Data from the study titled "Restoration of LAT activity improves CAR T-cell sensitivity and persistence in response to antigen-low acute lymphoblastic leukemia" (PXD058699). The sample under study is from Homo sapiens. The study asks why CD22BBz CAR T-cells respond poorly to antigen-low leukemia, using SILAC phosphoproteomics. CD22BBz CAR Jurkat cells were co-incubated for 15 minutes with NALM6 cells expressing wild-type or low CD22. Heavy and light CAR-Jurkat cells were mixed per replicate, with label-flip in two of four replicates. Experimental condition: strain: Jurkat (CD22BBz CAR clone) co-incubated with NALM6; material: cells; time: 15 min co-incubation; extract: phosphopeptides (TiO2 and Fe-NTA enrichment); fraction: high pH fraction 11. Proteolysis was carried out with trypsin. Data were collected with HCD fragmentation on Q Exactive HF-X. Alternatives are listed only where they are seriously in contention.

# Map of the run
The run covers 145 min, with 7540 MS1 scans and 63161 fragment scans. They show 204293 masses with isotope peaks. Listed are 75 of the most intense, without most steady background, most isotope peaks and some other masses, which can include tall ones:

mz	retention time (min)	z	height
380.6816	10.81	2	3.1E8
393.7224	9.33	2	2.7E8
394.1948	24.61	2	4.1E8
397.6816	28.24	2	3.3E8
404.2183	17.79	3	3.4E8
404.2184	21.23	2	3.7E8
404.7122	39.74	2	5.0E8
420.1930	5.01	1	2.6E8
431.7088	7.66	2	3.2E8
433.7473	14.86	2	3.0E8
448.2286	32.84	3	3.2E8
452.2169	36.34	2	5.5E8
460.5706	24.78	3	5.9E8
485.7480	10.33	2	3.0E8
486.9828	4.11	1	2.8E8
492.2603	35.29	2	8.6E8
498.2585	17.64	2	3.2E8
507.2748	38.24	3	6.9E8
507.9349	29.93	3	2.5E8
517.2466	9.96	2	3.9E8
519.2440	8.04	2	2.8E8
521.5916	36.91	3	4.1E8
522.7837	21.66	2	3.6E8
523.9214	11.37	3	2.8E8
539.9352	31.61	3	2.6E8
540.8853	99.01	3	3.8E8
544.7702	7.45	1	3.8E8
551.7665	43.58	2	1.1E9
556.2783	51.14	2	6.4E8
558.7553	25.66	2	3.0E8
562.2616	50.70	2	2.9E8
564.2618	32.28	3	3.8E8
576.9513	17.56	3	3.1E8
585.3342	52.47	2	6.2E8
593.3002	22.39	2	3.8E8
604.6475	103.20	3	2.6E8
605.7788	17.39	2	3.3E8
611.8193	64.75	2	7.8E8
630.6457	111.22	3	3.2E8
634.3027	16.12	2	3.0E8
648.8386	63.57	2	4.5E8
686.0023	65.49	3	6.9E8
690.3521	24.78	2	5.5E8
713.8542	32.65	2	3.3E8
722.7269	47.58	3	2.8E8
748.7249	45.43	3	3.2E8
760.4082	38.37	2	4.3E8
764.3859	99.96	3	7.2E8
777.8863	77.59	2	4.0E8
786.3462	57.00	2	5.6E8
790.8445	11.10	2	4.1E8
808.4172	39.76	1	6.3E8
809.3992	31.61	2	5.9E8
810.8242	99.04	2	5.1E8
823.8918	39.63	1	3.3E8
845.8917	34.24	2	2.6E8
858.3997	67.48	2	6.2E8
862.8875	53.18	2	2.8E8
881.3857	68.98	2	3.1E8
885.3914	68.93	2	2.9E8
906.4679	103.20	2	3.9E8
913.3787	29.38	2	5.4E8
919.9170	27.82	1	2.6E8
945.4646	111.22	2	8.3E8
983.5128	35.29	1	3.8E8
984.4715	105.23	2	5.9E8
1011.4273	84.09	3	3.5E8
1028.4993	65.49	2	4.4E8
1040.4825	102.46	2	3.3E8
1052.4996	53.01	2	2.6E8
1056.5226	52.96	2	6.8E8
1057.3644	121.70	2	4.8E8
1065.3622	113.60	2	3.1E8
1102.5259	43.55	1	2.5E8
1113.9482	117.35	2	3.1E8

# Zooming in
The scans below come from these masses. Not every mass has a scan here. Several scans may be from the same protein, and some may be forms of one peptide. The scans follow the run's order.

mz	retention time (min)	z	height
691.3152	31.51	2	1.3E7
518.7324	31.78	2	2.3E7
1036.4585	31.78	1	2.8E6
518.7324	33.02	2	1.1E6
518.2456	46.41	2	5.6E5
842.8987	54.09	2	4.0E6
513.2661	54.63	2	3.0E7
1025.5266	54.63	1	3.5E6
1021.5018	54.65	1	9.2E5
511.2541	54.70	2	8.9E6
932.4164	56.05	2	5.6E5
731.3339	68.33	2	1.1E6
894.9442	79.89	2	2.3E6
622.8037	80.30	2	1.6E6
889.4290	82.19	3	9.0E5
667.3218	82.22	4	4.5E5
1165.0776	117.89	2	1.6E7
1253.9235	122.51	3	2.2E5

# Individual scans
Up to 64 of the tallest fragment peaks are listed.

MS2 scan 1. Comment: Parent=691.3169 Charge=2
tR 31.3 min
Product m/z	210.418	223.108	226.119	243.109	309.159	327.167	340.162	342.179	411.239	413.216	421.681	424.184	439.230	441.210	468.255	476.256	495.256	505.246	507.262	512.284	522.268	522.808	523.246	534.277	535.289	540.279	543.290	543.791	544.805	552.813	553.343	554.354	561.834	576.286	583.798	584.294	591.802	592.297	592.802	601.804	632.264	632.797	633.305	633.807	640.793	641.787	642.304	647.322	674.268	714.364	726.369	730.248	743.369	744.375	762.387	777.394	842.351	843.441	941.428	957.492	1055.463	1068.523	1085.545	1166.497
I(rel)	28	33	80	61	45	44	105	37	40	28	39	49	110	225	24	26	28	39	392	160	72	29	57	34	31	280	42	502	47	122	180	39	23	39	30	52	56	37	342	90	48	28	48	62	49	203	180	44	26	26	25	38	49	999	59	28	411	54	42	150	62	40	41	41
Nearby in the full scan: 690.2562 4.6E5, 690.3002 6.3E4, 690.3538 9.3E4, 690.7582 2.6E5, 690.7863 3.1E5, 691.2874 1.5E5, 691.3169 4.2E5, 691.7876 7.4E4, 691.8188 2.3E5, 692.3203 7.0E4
Best candidate: TPQNVPAS[Phospho]PGGDR[Label:13C(6)] (very high, 99%)
From: DNA-binding protein RFX7 (RFX7, Q2KHR2)
Fragment assignments:
744.375  y8-H3PO4
842.351  y8
507.262  y5
540.279  b5
441.210  b4
512.284  a5
957.492  y10-H3PO4
439.230  internal-PQNV
340.162  internal-PQN
226.119  internal-PQ
522.268  b5-H2O
1055.463  y10
243.109  internal-QN
591.802  y12-H3PO4++
843.441  y9-H3PO4
640.793  y12++
424.184  b4-NH3
309.159  b3-H2O
647.322  y7-H3PO4
327.167  b3
941.428  y9
1085.545  y11-H3PO4
1166.497  y11-NH3
421.681  y8++
576.286  y6-H3PO4
342.179  internal-QNV
777.394  b8-H3PO4
413.216  a4
674.268  y6

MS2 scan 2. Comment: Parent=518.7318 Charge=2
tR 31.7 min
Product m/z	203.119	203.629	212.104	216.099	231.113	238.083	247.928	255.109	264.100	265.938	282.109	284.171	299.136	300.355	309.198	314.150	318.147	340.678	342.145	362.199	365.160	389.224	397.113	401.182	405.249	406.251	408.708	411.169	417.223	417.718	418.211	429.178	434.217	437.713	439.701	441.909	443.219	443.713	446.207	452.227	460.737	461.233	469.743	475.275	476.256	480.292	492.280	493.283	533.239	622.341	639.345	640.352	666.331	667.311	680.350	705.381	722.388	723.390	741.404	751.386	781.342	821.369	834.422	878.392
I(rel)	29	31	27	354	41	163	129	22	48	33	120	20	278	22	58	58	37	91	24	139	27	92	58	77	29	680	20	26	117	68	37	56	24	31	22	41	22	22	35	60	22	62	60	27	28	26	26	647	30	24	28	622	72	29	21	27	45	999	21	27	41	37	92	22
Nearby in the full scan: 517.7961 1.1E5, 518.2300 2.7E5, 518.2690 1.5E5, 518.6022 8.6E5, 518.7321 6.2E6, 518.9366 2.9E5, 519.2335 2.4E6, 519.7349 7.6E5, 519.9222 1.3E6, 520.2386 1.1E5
Best candidate: SQT[Phospho]FSPGAR[Label:13C(6)] (very high, 99%)
From: Protein WWC3 (WWC3, Q9ULE0)
Fragment assignments:
723.390  y7-H3PO4
406.251  y4
493.283  y5
640.352  y6
216.099  b2
299.136  b3-H3PO4
362.199  y7-H3PO4++
389.224  y4-NH3
469.743  p-H3PO4++
397.113  b3
309.198  y3
821.369  y7
446.207  b4-H3PO4
203.629  y4++
533.239  b5-H3PO4
476.256  y5-NH3
475.275  y5-H2O
622.341  y6-H2O

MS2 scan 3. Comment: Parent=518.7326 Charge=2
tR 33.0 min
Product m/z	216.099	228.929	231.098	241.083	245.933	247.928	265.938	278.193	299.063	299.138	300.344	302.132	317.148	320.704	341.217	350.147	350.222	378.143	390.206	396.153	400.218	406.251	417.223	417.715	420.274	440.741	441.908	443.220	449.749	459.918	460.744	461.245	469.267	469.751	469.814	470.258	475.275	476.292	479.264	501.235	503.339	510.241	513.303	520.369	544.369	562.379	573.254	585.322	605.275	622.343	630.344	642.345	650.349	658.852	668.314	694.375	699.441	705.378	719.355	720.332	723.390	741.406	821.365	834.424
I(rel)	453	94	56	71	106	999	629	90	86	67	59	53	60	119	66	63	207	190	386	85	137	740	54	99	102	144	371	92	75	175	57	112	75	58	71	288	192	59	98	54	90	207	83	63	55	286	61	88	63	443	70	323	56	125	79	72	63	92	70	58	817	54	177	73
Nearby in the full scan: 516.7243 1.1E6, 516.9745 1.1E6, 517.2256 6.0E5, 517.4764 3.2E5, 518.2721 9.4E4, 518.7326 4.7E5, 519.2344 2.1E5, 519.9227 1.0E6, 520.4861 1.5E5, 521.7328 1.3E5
The same precursor as scan 2. A modification may sit on another residue here, which would move the fragments between the two sites. Shared peaks include that scan's b2, y4 and y7.
Best candidate: SQTFS[Phospho]PGAR[Label:13C(6)] (low, 50%)
From: Protein WWC3 (WWC3, Q9ULE0), if the peptide is right
Fragment assignments:
723.390  y7-H3PO4
406.251  y4
216.099  b2
622.343  y6-H3PO4
475.275  y5-H3PO4
821.365  y7
299.138  b3-H2O
573.254  y5
317.148  b3
469.751  p-H3PO4++

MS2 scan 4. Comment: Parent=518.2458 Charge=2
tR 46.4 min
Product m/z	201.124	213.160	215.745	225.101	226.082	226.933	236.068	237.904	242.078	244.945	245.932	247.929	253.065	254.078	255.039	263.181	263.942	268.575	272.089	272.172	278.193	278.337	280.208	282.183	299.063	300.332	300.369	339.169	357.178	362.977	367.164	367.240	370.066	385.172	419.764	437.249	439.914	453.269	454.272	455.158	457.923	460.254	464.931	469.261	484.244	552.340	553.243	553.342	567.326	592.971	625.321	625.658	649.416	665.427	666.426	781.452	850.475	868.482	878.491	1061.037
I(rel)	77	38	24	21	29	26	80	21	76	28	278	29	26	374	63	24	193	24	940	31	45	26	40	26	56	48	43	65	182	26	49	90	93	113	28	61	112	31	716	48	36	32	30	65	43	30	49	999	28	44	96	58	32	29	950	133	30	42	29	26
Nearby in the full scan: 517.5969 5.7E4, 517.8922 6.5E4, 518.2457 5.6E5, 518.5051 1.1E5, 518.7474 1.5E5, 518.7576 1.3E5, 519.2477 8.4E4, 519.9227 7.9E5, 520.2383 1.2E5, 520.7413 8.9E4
Best candidate: S[Phospho]SDIVSSVR[Label:13C(6)] (high, 85%) / SS[Phospho]DIVSSVR[Label:13C(6)] (very low, 15%)
From: GTPase-activating protein and VPS9 domain-containing protein 1 (GAPVD1, Q14C86)
Fragment assignments for the first candidate:
553.342  y5
666.426  y6
272.089  b3-H3PO4
454.272  y4
781.452  y7
385.172  b4-H3PO4
370.066  b3
367.240  y3
469.261  p-H3PO4++
255.039  b2
437.249  y4-NH3
484.244  b5-H3PO4
868.482  y8
280.208  y2
213.160  internal-IV
850.475  y8-H2O
263.181  y2-NH3

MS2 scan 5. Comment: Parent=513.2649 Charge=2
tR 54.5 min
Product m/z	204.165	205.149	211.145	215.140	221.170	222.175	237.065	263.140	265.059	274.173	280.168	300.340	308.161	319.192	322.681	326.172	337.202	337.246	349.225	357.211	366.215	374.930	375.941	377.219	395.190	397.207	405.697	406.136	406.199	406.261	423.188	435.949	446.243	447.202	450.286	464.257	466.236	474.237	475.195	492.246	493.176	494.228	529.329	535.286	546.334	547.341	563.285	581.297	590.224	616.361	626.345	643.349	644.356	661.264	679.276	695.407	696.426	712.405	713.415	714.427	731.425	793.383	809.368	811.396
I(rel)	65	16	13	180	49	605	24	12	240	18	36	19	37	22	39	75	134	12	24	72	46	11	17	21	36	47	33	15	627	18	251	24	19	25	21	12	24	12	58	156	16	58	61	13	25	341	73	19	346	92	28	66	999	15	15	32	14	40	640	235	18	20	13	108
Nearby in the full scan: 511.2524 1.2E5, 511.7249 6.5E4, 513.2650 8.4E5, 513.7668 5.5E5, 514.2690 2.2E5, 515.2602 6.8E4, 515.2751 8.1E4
Best candidate: TLPS[Phospho]PIDAK[Label:2H(4)] (very high, 99%)
From: DNA-binding protein RFX7 (RFX7, Q2KHR2)
Fragment assignments:
713.415  y7-H3PO4
406.199  y7++
222.175  y2
590.224  internal-PS[Phospho]PID
547.341  y5
265.059  internal-PS[Phospho]
215.140  b2
337.202  y3
811.396  y7
616.361  y6-H3PO4
326.172  internal-PID
357.211  y7-H3PO4++
204.165  y2-H2O
529.329  y5-H2O
475.195  internal-LPS[Phospho]P
397.207  internal-PIDA
237.065  internal-PS[Phospho]-CO
319.192  y3-H2O
450.286  y4
793.383  y7-H2O
274.173  y5++
205.149  y2-NH3
661.264  internal-PS[Phospho]PIDA
211.145  internal-LP

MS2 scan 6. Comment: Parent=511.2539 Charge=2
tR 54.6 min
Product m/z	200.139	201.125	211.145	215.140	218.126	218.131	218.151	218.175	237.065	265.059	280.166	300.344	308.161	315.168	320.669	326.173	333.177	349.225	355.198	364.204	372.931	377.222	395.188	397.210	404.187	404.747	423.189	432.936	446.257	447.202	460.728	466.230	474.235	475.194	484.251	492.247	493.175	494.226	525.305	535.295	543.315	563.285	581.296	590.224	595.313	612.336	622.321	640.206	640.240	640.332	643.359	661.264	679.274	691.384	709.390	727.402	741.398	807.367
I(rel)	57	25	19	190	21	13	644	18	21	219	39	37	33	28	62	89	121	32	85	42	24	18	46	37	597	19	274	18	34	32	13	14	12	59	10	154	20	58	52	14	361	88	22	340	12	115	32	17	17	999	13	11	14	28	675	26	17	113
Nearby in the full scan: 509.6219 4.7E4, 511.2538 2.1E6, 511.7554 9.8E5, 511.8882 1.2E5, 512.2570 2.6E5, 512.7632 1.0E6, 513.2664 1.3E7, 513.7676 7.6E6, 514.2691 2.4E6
Relative to scan 5, this peptide measures about 4.02 Da lighter. Recurring here: that scan's b2. Shifted by that mass: scan 5's y2 to 218.151, y3 to 333.177, y4 to 446.257, y5 to 543.315, y7 to 807.367.
Best candidate: TLPS[Phospho]PIDAK (very high, 99%)
From: DNA-binding protein RFX7 (RFX7, Q2KHR2)
Fragment assignments:
709.390  y7-H3PO4
218.151  y2
404.187  y7++
543.315  y5
590.224  internal-PS[Phospho]PID
265.059  internal-PS[Phospho]
215.140  b2
333.177  y3
612.336  y6-H3PO4
807.367  y7
326.173  internal-PID
355.198  y7-H3PO4++
475.194  internal-LPS[Phospho]P
200.139  y2-H2O
525.305  y5-H2O
397.210  internal-PIDA
446.257  y4
315.168  y3-H2O
201.125  y2-NH3
237.065  internal-PS[Phospho]-CO
493.175  internal-S[Phospho]PID
211.145  internal-LP
460.728  y8++
661.264  internal-PS[Phospho]PIDA

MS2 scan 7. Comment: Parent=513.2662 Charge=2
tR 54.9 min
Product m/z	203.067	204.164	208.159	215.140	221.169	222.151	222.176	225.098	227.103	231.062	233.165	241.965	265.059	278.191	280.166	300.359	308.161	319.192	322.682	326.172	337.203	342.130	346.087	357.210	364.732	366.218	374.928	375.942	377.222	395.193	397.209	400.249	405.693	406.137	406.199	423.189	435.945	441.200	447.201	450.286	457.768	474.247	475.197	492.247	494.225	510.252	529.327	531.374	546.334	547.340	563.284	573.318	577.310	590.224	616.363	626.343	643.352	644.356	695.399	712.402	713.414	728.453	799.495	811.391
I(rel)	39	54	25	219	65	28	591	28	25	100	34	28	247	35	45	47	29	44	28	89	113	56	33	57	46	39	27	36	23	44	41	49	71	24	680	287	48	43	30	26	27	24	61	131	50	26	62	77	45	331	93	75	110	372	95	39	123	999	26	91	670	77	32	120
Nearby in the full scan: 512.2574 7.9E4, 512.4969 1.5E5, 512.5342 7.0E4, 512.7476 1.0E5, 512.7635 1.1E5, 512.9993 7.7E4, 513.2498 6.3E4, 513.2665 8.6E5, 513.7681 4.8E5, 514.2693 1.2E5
The same precursor as scan 5 and at about the same time. Shared peaks include that scan's b2, y2, y3, y4, y5, y7 and y7++.
Best candidate: TLPS[Phospho]PIDAK[Label:2H(4)] (very high, 99%)
From: DNA-binding protein RFX7 (RFX7, Q2KHR2)
Fragment assignments:
406.199  y7++
713.414  y7-H3PO4
222.176  y2
590.224  internal-PS[Phospho]PID
547.340  y5
265.059  internal-PS[Phospho]
215.140  b2
811.391  y7
337.203  y3
616.363  y6-H3PO4
326.172  internal-PID
529.327  y5-H2O
475.197  internal-LPS[Phospho]P
357.210  y7-H3PO4++
204.164  y2-H2O
319.192  y3-H2O
397.209  internal-PIDA
450.286  y4

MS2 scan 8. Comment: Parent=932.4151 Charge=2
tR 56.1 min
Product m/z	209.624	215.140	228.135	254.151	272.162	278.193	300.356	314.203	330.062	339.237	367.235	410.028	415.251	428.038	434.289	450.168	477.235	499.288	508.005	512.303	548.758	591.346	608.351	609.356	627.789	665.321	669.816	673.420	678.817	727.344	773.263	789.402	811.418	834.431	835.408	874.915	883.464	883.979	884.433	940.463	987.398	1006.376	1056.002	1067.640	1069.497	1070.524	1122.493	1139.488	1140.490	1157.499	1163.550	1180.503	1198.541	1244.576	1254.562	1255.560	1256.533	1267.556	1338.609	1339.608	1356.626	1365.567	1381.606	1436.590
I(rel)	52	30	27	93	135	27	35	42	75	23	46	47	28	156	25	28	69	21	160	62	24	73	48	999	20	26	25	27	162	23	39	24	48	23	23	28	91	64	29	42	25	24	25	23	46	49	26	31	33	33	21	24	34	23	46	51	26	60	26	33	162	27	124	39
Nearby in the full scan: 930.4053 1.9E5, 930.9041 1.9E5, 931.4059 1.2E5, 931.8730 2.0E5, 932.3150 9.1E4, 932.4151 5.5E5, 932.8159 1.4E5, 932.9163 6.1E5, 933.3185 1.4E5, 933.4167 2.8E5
Best candidate: VATLNS[Phospho]EEESDPPTYK[Label:2H(4)] (very high, 99%)
From: Vigilin (HDLBP, Q00341)
Fragment assignments:
609.356  y5
272.162  b3
1381.606  y12-H3PO4
254.151  b3-H2O
591.346  y5-H2O
512.303  y4
1267.556  y11-H3PO4
1255.560  b12-H3PO4 M+1
811.418  y7
1069.497  y9
1254.562  b12-H3PO4
367.235  b4-H2O
940.463  y8
314.203  y2
1198.541  y10
1157.499  b11-H3PO4
215.140  internal-TL
415.251  y3
228.135  internal-LN
499.288  b5

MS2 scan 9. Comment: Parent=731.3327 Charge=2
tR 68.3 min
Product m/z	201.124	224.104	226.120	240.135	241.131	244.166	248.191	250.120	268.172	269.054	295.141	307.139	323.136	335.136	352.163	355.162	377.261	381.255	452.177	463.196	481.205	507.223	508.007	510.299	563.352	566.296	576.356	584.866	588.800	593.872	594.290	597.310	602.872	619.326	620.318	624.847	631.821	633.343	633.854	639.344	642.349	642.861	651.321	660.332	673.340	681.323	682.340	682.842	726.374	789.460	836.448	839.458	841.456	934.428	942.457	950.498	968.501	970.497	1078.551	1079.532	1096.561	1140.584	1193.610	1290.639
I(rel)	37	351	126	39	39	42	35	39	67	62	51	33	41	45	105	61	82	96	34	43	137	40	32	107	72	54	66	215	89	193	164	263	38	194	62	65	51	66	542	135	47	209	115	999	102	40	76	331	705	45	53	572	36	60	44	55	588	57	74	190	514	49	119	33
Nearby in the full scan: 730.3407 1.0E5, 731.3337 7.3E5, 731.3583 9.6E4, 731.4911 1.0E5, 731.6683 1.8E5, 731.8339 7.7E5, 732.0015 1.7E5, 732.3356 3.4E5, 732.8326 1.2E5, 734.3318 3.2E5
Best candidate: TS[Phospho]PQELSEELSR[Label:13C(6)] (high, 95%)
From: E3 ubiquitin-protein ligase NEDD4-like (NEDD4L, Q96PU5)
Fragment assignments:
726.374  y6
968.501  y8
839.458  y7
1096.561  y9
597.310  y10++
1079.532  y9-NH3
639.344  y5
226.120  internal-PQ
1193.610  y10
510.299  y4
381.255  y3
588.800  y10-NH3++
682.340  p-H3PO4++
1078.551  y9-H2O
268.172  y2
269.054  b2
355.162  internal-PQE
950.498  y8-H2O
631.821  y11-H3PO4++
201.124  internal-LS

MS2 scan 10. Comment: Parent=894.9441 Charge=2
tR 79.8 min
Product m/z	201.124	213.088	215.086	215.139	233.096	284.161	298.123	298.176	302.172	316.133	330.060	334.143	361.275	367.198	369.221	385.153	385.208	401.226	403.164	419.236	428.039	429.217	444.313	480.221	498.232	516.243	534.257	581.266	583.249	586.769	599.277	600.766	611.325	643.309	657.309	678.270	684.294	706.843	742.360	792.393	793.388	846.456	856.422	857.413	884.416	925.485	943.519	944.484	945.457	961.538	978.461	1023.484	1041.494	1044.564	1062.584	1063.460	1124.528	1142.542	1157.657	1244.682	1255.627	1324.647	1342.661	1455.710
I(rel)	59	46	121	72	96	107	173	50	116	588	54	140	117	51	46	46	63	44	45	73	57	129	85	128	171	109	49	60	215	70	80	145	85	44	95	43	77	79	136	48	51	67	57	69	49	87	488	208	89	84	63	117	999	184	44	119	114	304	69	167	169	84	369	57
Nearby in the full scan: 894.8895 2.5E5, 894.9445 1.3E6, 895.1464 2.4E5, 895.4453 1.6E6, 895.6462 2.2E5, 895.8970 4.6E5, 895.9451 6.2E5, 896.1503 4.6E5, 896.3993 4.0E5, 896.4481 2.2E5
Best candidate: MTTISLTPSNSNT[Phospho]PLK[Label:2H(4)] (high, 90%) / MTTISLTPSNS[Phospho]NTPLK[Label:2H(4)] (very low, 5%)
From: DNA-binding protein RFX7 (RFX7, Q2KHR2)
Fragment assignments for the first candidate:
1041.494  y9
316.133  b3-H2O
943.519  y9-H3PO4
1342.661  y12
1142.542  y10
1044.564  y10-H3PO4
1255.627  y11
1244.682  y12-H3PO4
334.143  b3
429.217  b4-H2O
215.086  b2-H2O
361.275  y3
1023.484  y9-H2O
302.172  internal-TIS
1124.528  y10-H2O
284.161  internal-TIS-H2O
233.096  b2
444.313  y4-H3PO4
1324.647  y12-H2O
215.139  internal-TI
1157.657  y11-H3PO4
857.413  y7
846.456  y8-H3PO4
201.124  internal-IS
534.257  b5

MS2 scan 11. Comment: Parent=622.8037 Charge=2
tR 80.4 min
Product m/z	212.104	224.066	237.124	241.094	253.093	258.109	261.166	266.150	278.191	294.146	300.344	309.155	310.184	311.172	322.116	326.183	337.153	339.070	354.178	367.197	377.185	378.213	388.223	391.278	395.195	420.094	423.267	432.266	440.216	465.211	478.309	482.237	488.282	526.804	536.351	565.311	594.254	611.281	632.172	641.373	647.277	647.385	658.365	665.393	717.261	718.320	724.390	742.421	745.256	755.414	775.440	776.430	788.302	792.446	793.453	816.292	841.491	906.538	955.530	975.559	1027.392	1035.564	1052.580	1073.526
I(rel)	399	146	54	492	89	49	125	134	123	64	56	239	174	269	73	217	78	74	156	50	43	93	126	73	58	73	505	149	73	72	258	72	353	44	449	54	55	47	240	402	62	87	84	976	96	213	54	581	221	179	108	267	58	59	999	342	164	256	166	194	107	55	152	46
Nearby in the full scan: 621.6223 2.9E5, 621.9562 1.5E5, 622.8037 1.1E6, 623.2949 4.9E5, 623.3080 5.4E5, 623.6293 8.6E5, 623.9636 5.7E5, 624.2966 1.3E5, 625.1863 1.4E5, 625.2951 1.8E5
Best candidate: GNS[Phospho]LQEILER[Label:13C(6)] (very high, 99%)
From: Vigilin (HDLBP, Q00341)
Fragment assignments:
793.453  y6
665.393  y5
423.267  y3
241.094  b3-H3PO4
536.351  y4
488.282  y8-H3PO4++
776.430  y6-NH3
906.538  y7
975.559  y8-H3PO4
310.184  y2
354.178  b4-H3PO4
388.223  y6-H2O++
775.440  y6-H2O
647.385  y5-H2O
339.070  b3
482.237  b5-H3PO4
258.109  internal-QE
611.281  b6-H3PO4
1073.526  y8

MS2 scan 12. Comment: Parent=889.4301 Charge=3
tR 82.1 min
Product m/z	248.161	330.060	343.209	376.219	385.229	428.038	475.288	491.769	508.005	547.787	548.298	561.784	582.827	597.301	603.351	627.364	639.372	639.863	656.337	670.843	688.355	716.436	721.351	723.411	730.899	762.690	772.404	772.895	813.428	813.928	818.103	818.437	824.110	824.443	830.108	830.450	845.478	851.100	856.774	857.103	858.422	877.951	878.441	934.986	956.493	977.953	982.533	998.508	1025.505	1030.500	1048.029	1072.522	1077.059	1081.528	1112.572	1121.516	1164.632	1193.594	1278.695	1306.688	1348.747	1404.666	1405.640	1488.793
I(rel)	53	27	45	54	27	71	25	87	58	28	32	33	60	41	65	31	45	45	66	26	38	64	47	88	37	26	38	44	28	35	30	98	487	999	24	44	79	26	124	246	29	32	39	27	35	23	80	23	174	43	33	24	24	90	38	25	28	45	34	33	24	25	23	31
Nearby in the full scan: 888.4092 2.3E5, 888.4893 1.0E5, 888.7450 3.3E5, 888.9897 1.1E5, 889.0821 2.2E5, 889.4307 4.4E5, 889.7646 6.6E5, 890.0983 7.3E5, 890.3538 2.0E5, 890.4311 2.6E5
Best candidate: SVRPTDSNVS[Phospho]PAIS[Phospho]IHEIGAVGATK (high, 95%)
From: Phosphorylase b kinase regulatory subunit alpha, skeletal muscle isoform (PHKA1, P46020)
Fragment assignments:
857.103  p-H3PO4+++ M+1
1025.505  b10-H3PO4
856.774  p-H3PO4+++
723.411  y15-H3PO4++
491.769  y10++
982.533  y10
845.478  y9
656.337  b6
603.351  y7
716.436  y8
582.827  y12-H3PO4++
376.219  y4
248.161  y2
1193.594  b12-H3PO4
343.209  b3
639.372  y13-H3PO4++
597.301  b12-H3PO4++
688.355  y13++
772.404  y15++
956.493  b9
1306.688  b13-H3PO4
561.784  b11-H3PO4++
1164.632  y12-H3PO4
1404.666  b13
475.288  y5
1348.747  y14-H3PO4

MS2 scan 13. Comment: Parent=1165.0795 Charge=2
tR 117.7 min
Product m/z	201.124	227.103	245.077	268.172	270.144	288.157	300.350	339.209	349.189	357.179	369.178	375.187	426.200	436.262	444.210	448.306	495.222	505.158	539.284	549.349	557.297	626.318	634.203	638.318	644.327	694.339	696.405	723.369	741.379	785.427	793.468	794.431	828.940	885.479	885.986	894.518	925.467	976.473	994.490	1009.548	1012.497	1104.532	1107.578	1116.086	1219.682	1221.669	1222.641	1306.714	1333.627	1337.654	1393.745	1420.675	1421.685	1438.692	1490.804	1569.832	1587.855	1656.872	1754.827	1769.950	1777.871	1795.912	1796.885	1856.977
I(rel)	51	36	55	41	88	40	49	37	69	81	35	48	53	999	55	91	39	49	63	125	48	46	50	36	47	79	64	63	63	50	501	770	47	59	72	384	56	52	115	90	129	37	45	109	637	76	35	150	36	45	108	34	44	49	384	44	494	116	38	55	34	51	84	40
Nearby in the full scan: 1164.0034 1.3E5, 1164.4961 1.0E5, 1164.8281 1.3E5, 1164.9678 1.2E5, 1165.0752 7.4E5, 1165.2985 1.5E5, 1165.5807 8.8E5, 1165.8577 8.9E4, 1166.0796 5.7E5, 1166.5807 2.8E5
Best candidate: SSLSSLS[Phospho]PPSSPLDTPFLPASR[Label:13C(6)] (very high, 99%)
From: Protein WWC3 (WWC3, Q9ULE0)
Fragment assignments:
436.262  y4
794.431  y15++
1219.682  y11
793.468  y7
1587.855  y15
1490.804  y14
894.518  y8
1306.714  y12
1012.497  b11-H3PO4
549.349  y5
1656.872  y16-H3PO4
1116.086  p-H3PO4++
1393.745  y13
1009.548  y9
270.144  b3-H2O
357.179  b4-H2O
885.986  y17-H3PO4++ M+1
741.379  b8-H3PO4
885.479  y17-H3PO4++
925.467  b10-H3PO4
444.210  b5-H2O
1769.950  y17-H3PO4
1795.912  b18-H3PO4
201.124  internal-SL
785.427  y15-H2O++
375.187  b4
557.297  b6-H2O
644.327  b7-H3PO4
828.940  y16-H3PO4++
1337.654  b14-H3PO4
1569.832  y15-H2O
268.172  y2
288.157  b3
1856.977  y18-H3PO4
339.209  y3
1222.641  b13-H3PO4
369.178  internal-PPSS

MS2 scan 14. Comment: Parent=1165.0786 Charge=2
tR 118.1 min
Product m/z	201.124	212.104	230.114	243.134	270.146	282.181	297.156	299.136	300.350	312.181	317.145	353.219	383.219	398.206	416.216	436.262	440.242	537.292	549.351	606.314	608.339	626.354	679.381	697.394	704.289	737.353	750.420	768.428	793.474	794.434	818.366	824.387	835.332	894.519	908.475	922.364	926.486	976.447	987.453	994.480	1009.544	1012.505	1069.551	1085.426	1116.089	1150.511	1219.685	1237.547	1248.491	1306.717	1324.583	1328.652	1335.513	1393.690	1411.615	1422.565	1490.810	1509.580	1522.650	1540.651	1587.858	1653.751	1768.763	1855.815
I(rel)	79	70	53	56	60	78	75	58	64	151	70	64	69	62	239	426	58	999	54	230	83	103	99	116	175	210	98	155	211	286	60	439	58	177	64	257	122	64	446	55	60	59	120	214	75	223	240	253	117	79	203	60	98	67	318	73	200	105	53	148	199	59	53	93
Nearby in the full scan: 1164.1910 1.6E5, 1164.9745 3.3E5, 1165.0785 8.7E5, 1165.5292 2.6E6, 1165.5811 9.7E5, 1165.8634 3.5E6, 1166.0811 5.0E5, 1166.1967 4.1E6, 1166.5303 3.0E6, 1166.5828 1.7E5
Best candidate: S[Phospho]SLSSLSPPSSPLDTPFLPASR[Label:13C(6)] (very low, 35%) / SSLSSLS[Phospho]PPSSPLDTPFLPASR[Label:13C(6)] (very low, 30%) / SSLS[Phospho]SLSPPSSPLDTPFLPASR[Label:13C(6)] (very low, 10%) / SSLSS[Phospho]LSPPSSPLDTPFLPASR[Label:13C(6)] (very low, 10%)
From: Protein WWC3 (WWC3, Q9ULE0)
Fragment assignments for the first candidate:
436.262  y4
794.434  y15++
1219.685  y11
793.474  y7
1490.810  y14
1587.858  y15
894.519  y8
679.381  y6-NH3
1306.717  y12
282.181  internal-LPA
1116.089  p-H3PO4++
1009.544  y9
270.146  b3-H3PO4
1012.505  b11-H3PO4
549.351  y5

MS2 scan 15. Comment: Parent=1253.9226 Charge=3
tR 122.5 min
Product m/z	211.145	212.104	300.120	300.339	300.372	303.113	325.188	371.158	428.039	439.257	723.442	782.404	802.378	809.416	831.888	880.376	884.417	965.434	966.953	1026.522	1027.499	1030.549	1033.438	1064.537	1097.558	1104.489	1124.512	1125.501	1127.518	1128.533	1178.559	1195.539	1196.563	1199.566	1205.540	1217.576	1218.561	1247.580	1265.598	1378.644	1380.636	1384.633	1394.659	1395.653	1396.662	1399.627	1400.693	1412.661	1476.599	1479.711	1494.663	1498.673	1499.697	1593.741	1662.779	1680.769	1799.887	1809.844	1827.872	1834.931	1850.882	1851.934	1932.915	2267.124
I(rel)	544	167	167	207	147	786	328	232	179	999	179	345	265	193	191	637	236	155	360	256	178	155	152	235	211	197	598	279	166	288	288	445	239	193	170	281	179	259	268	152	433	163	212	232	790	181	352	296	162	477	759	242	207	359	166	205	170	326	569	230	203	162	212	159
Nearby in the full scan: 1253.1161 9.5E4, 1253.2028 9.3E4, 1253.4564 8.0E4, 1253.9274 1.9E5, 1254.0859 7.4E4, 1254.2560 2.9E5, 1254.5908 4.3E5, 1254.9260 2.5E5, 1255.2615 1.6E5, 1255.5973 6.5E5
Best candidate: AAC[Carbamidomethyl]LPPGDHNALYVNSFPLLDPSDAPFPSLDS[Phospho]PGK (high, 85%) / AAC[Carbamidomethyl]LPPGDHNALYVNSFPLLDPSDAPFPS[Phospho]LDSPGK (very low, 5%)
From: TRAF family member-associated NF-kappa-B activator (TANK, Q92844)
Fragment assignments for the first candidate:
439.257  internal-PLLD
1396.662  y14-H3PO4
303.113  b3
1494.663  y14
880.376  y8
1124.512  y10
1827.872  b17
211.145  internal-LP
1479.711  b14
1195.539  y11
1380.636  b13
966.953  y18++
1593.741  b15
782.404  y8-H3PO4
1809.844  b17-H2O
1412.661  y26-NH3++
1217.576  b12
1026.522  y10-H3PO4
371.158  internal-PSDA
1834.931  y18-H3PO4
1932.915  y18
1097.558  y11-H3PO4
1680.769  b16
1104.489  b11
1199.566  b12-H2O
831.888  b16-H2O++
300.120  internal-DPS
1662.779  b16-H2O
1033.438  b10

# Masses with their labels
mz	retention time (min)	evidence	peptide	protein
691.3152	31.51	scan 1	TPQNVPAS[Phospho]PGGDR[Label:13C(6)]	RFX7
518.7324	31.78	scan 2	SQT[Phospho]FSPGAR[Label:13C(6)]	WWC3
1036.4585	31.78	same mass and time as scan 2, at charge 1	SQT[Phospho]FSPGAR[Label:13C(6)]	WWC3
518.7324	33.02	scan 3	SQTFS[Phospho]PGAR[Label:13C(6)] (uncertain)	WWC3, if the peptide is right
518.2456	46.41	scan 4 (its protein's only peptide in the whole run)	S[Phospho]SDIVSSVR[Label:13C(6)] (site uncertain)	GAPVD1 (rests on one peptide)
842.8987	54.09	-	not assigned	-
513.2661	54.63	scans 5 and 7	TLPS[Phospho]PIDAK[Label:2H(4)]	RFX7
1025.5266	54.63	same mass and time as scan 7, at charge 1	TLPS[Phospho]PIDAK[Label:2H(4)]	RFX7
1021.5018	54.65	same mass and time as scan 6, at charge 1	TLPS[Phospho]PIDAK	RFX7
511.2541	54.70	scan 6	TLPS[Phospho]PIDAK	RFX7
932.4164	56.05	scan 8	VATLNS[Phospho]EEESDPPTYK[Label:2H(4)]	HDLBP
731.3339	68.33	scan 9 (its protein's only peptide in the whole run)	TS[Phospho]PQELSEELSR[Label:13C(6)]	NEDD4L (rests on one peptide)
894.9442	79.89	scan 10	MTTISLTPSNSNT[Phospho]PLK[Label:2H(4)] (site uncertain)	RFX7
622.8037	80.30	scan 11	GNS[Phospho]LQEILER[Label:13C(6)]	HDLBP
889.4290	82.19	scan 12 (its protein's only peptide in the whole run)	SVRPTDSNVS[Phospho]PAIS[Phospho]IHEIGAVGATK	PHKA1 (rests on one peptide)
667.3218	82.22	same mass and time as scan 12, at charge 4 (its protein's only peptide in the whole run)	SVRPTDSNVS[Phospho]PAIS[Phospho]IHEIGAVGATK	PHKA1 (rests on one peptide)
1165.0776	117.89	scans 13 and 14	SSLSSLS[Phospho]PPSSPLDTPFLPASR[Label:13C(6)]	WWC3
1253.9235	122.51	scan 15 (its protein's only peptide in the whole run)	AAC[Carbamidomethyl]LPPGDHNALYVNSFPLLDPSDAPFPSLDS[Phospho]PGK (site uncertain)	TANK (rests on one peptide)

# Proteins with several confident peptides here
- Scans 1, 5, 6, 7 and 10: 3 peptides of DNA-binding protein RFX7 (RFX7, Q2KHR2). These scans cover residues 296-304, 411-423 and 475-490 of its 1460 residues.
- Scans 2, 13 and 14: 2 peptides of Protein WWC3 (WWC3, Q9ULE0). These scans cover residues 580-601 and 1031-1039 of its 1216 residues. Scan 3 may belong here too.
- Scans 8 and 11: 2 peptides of Vigilin (HDLBP, Q00341). These scans cover residues 26-41 and 315-324 of its 1268 residues.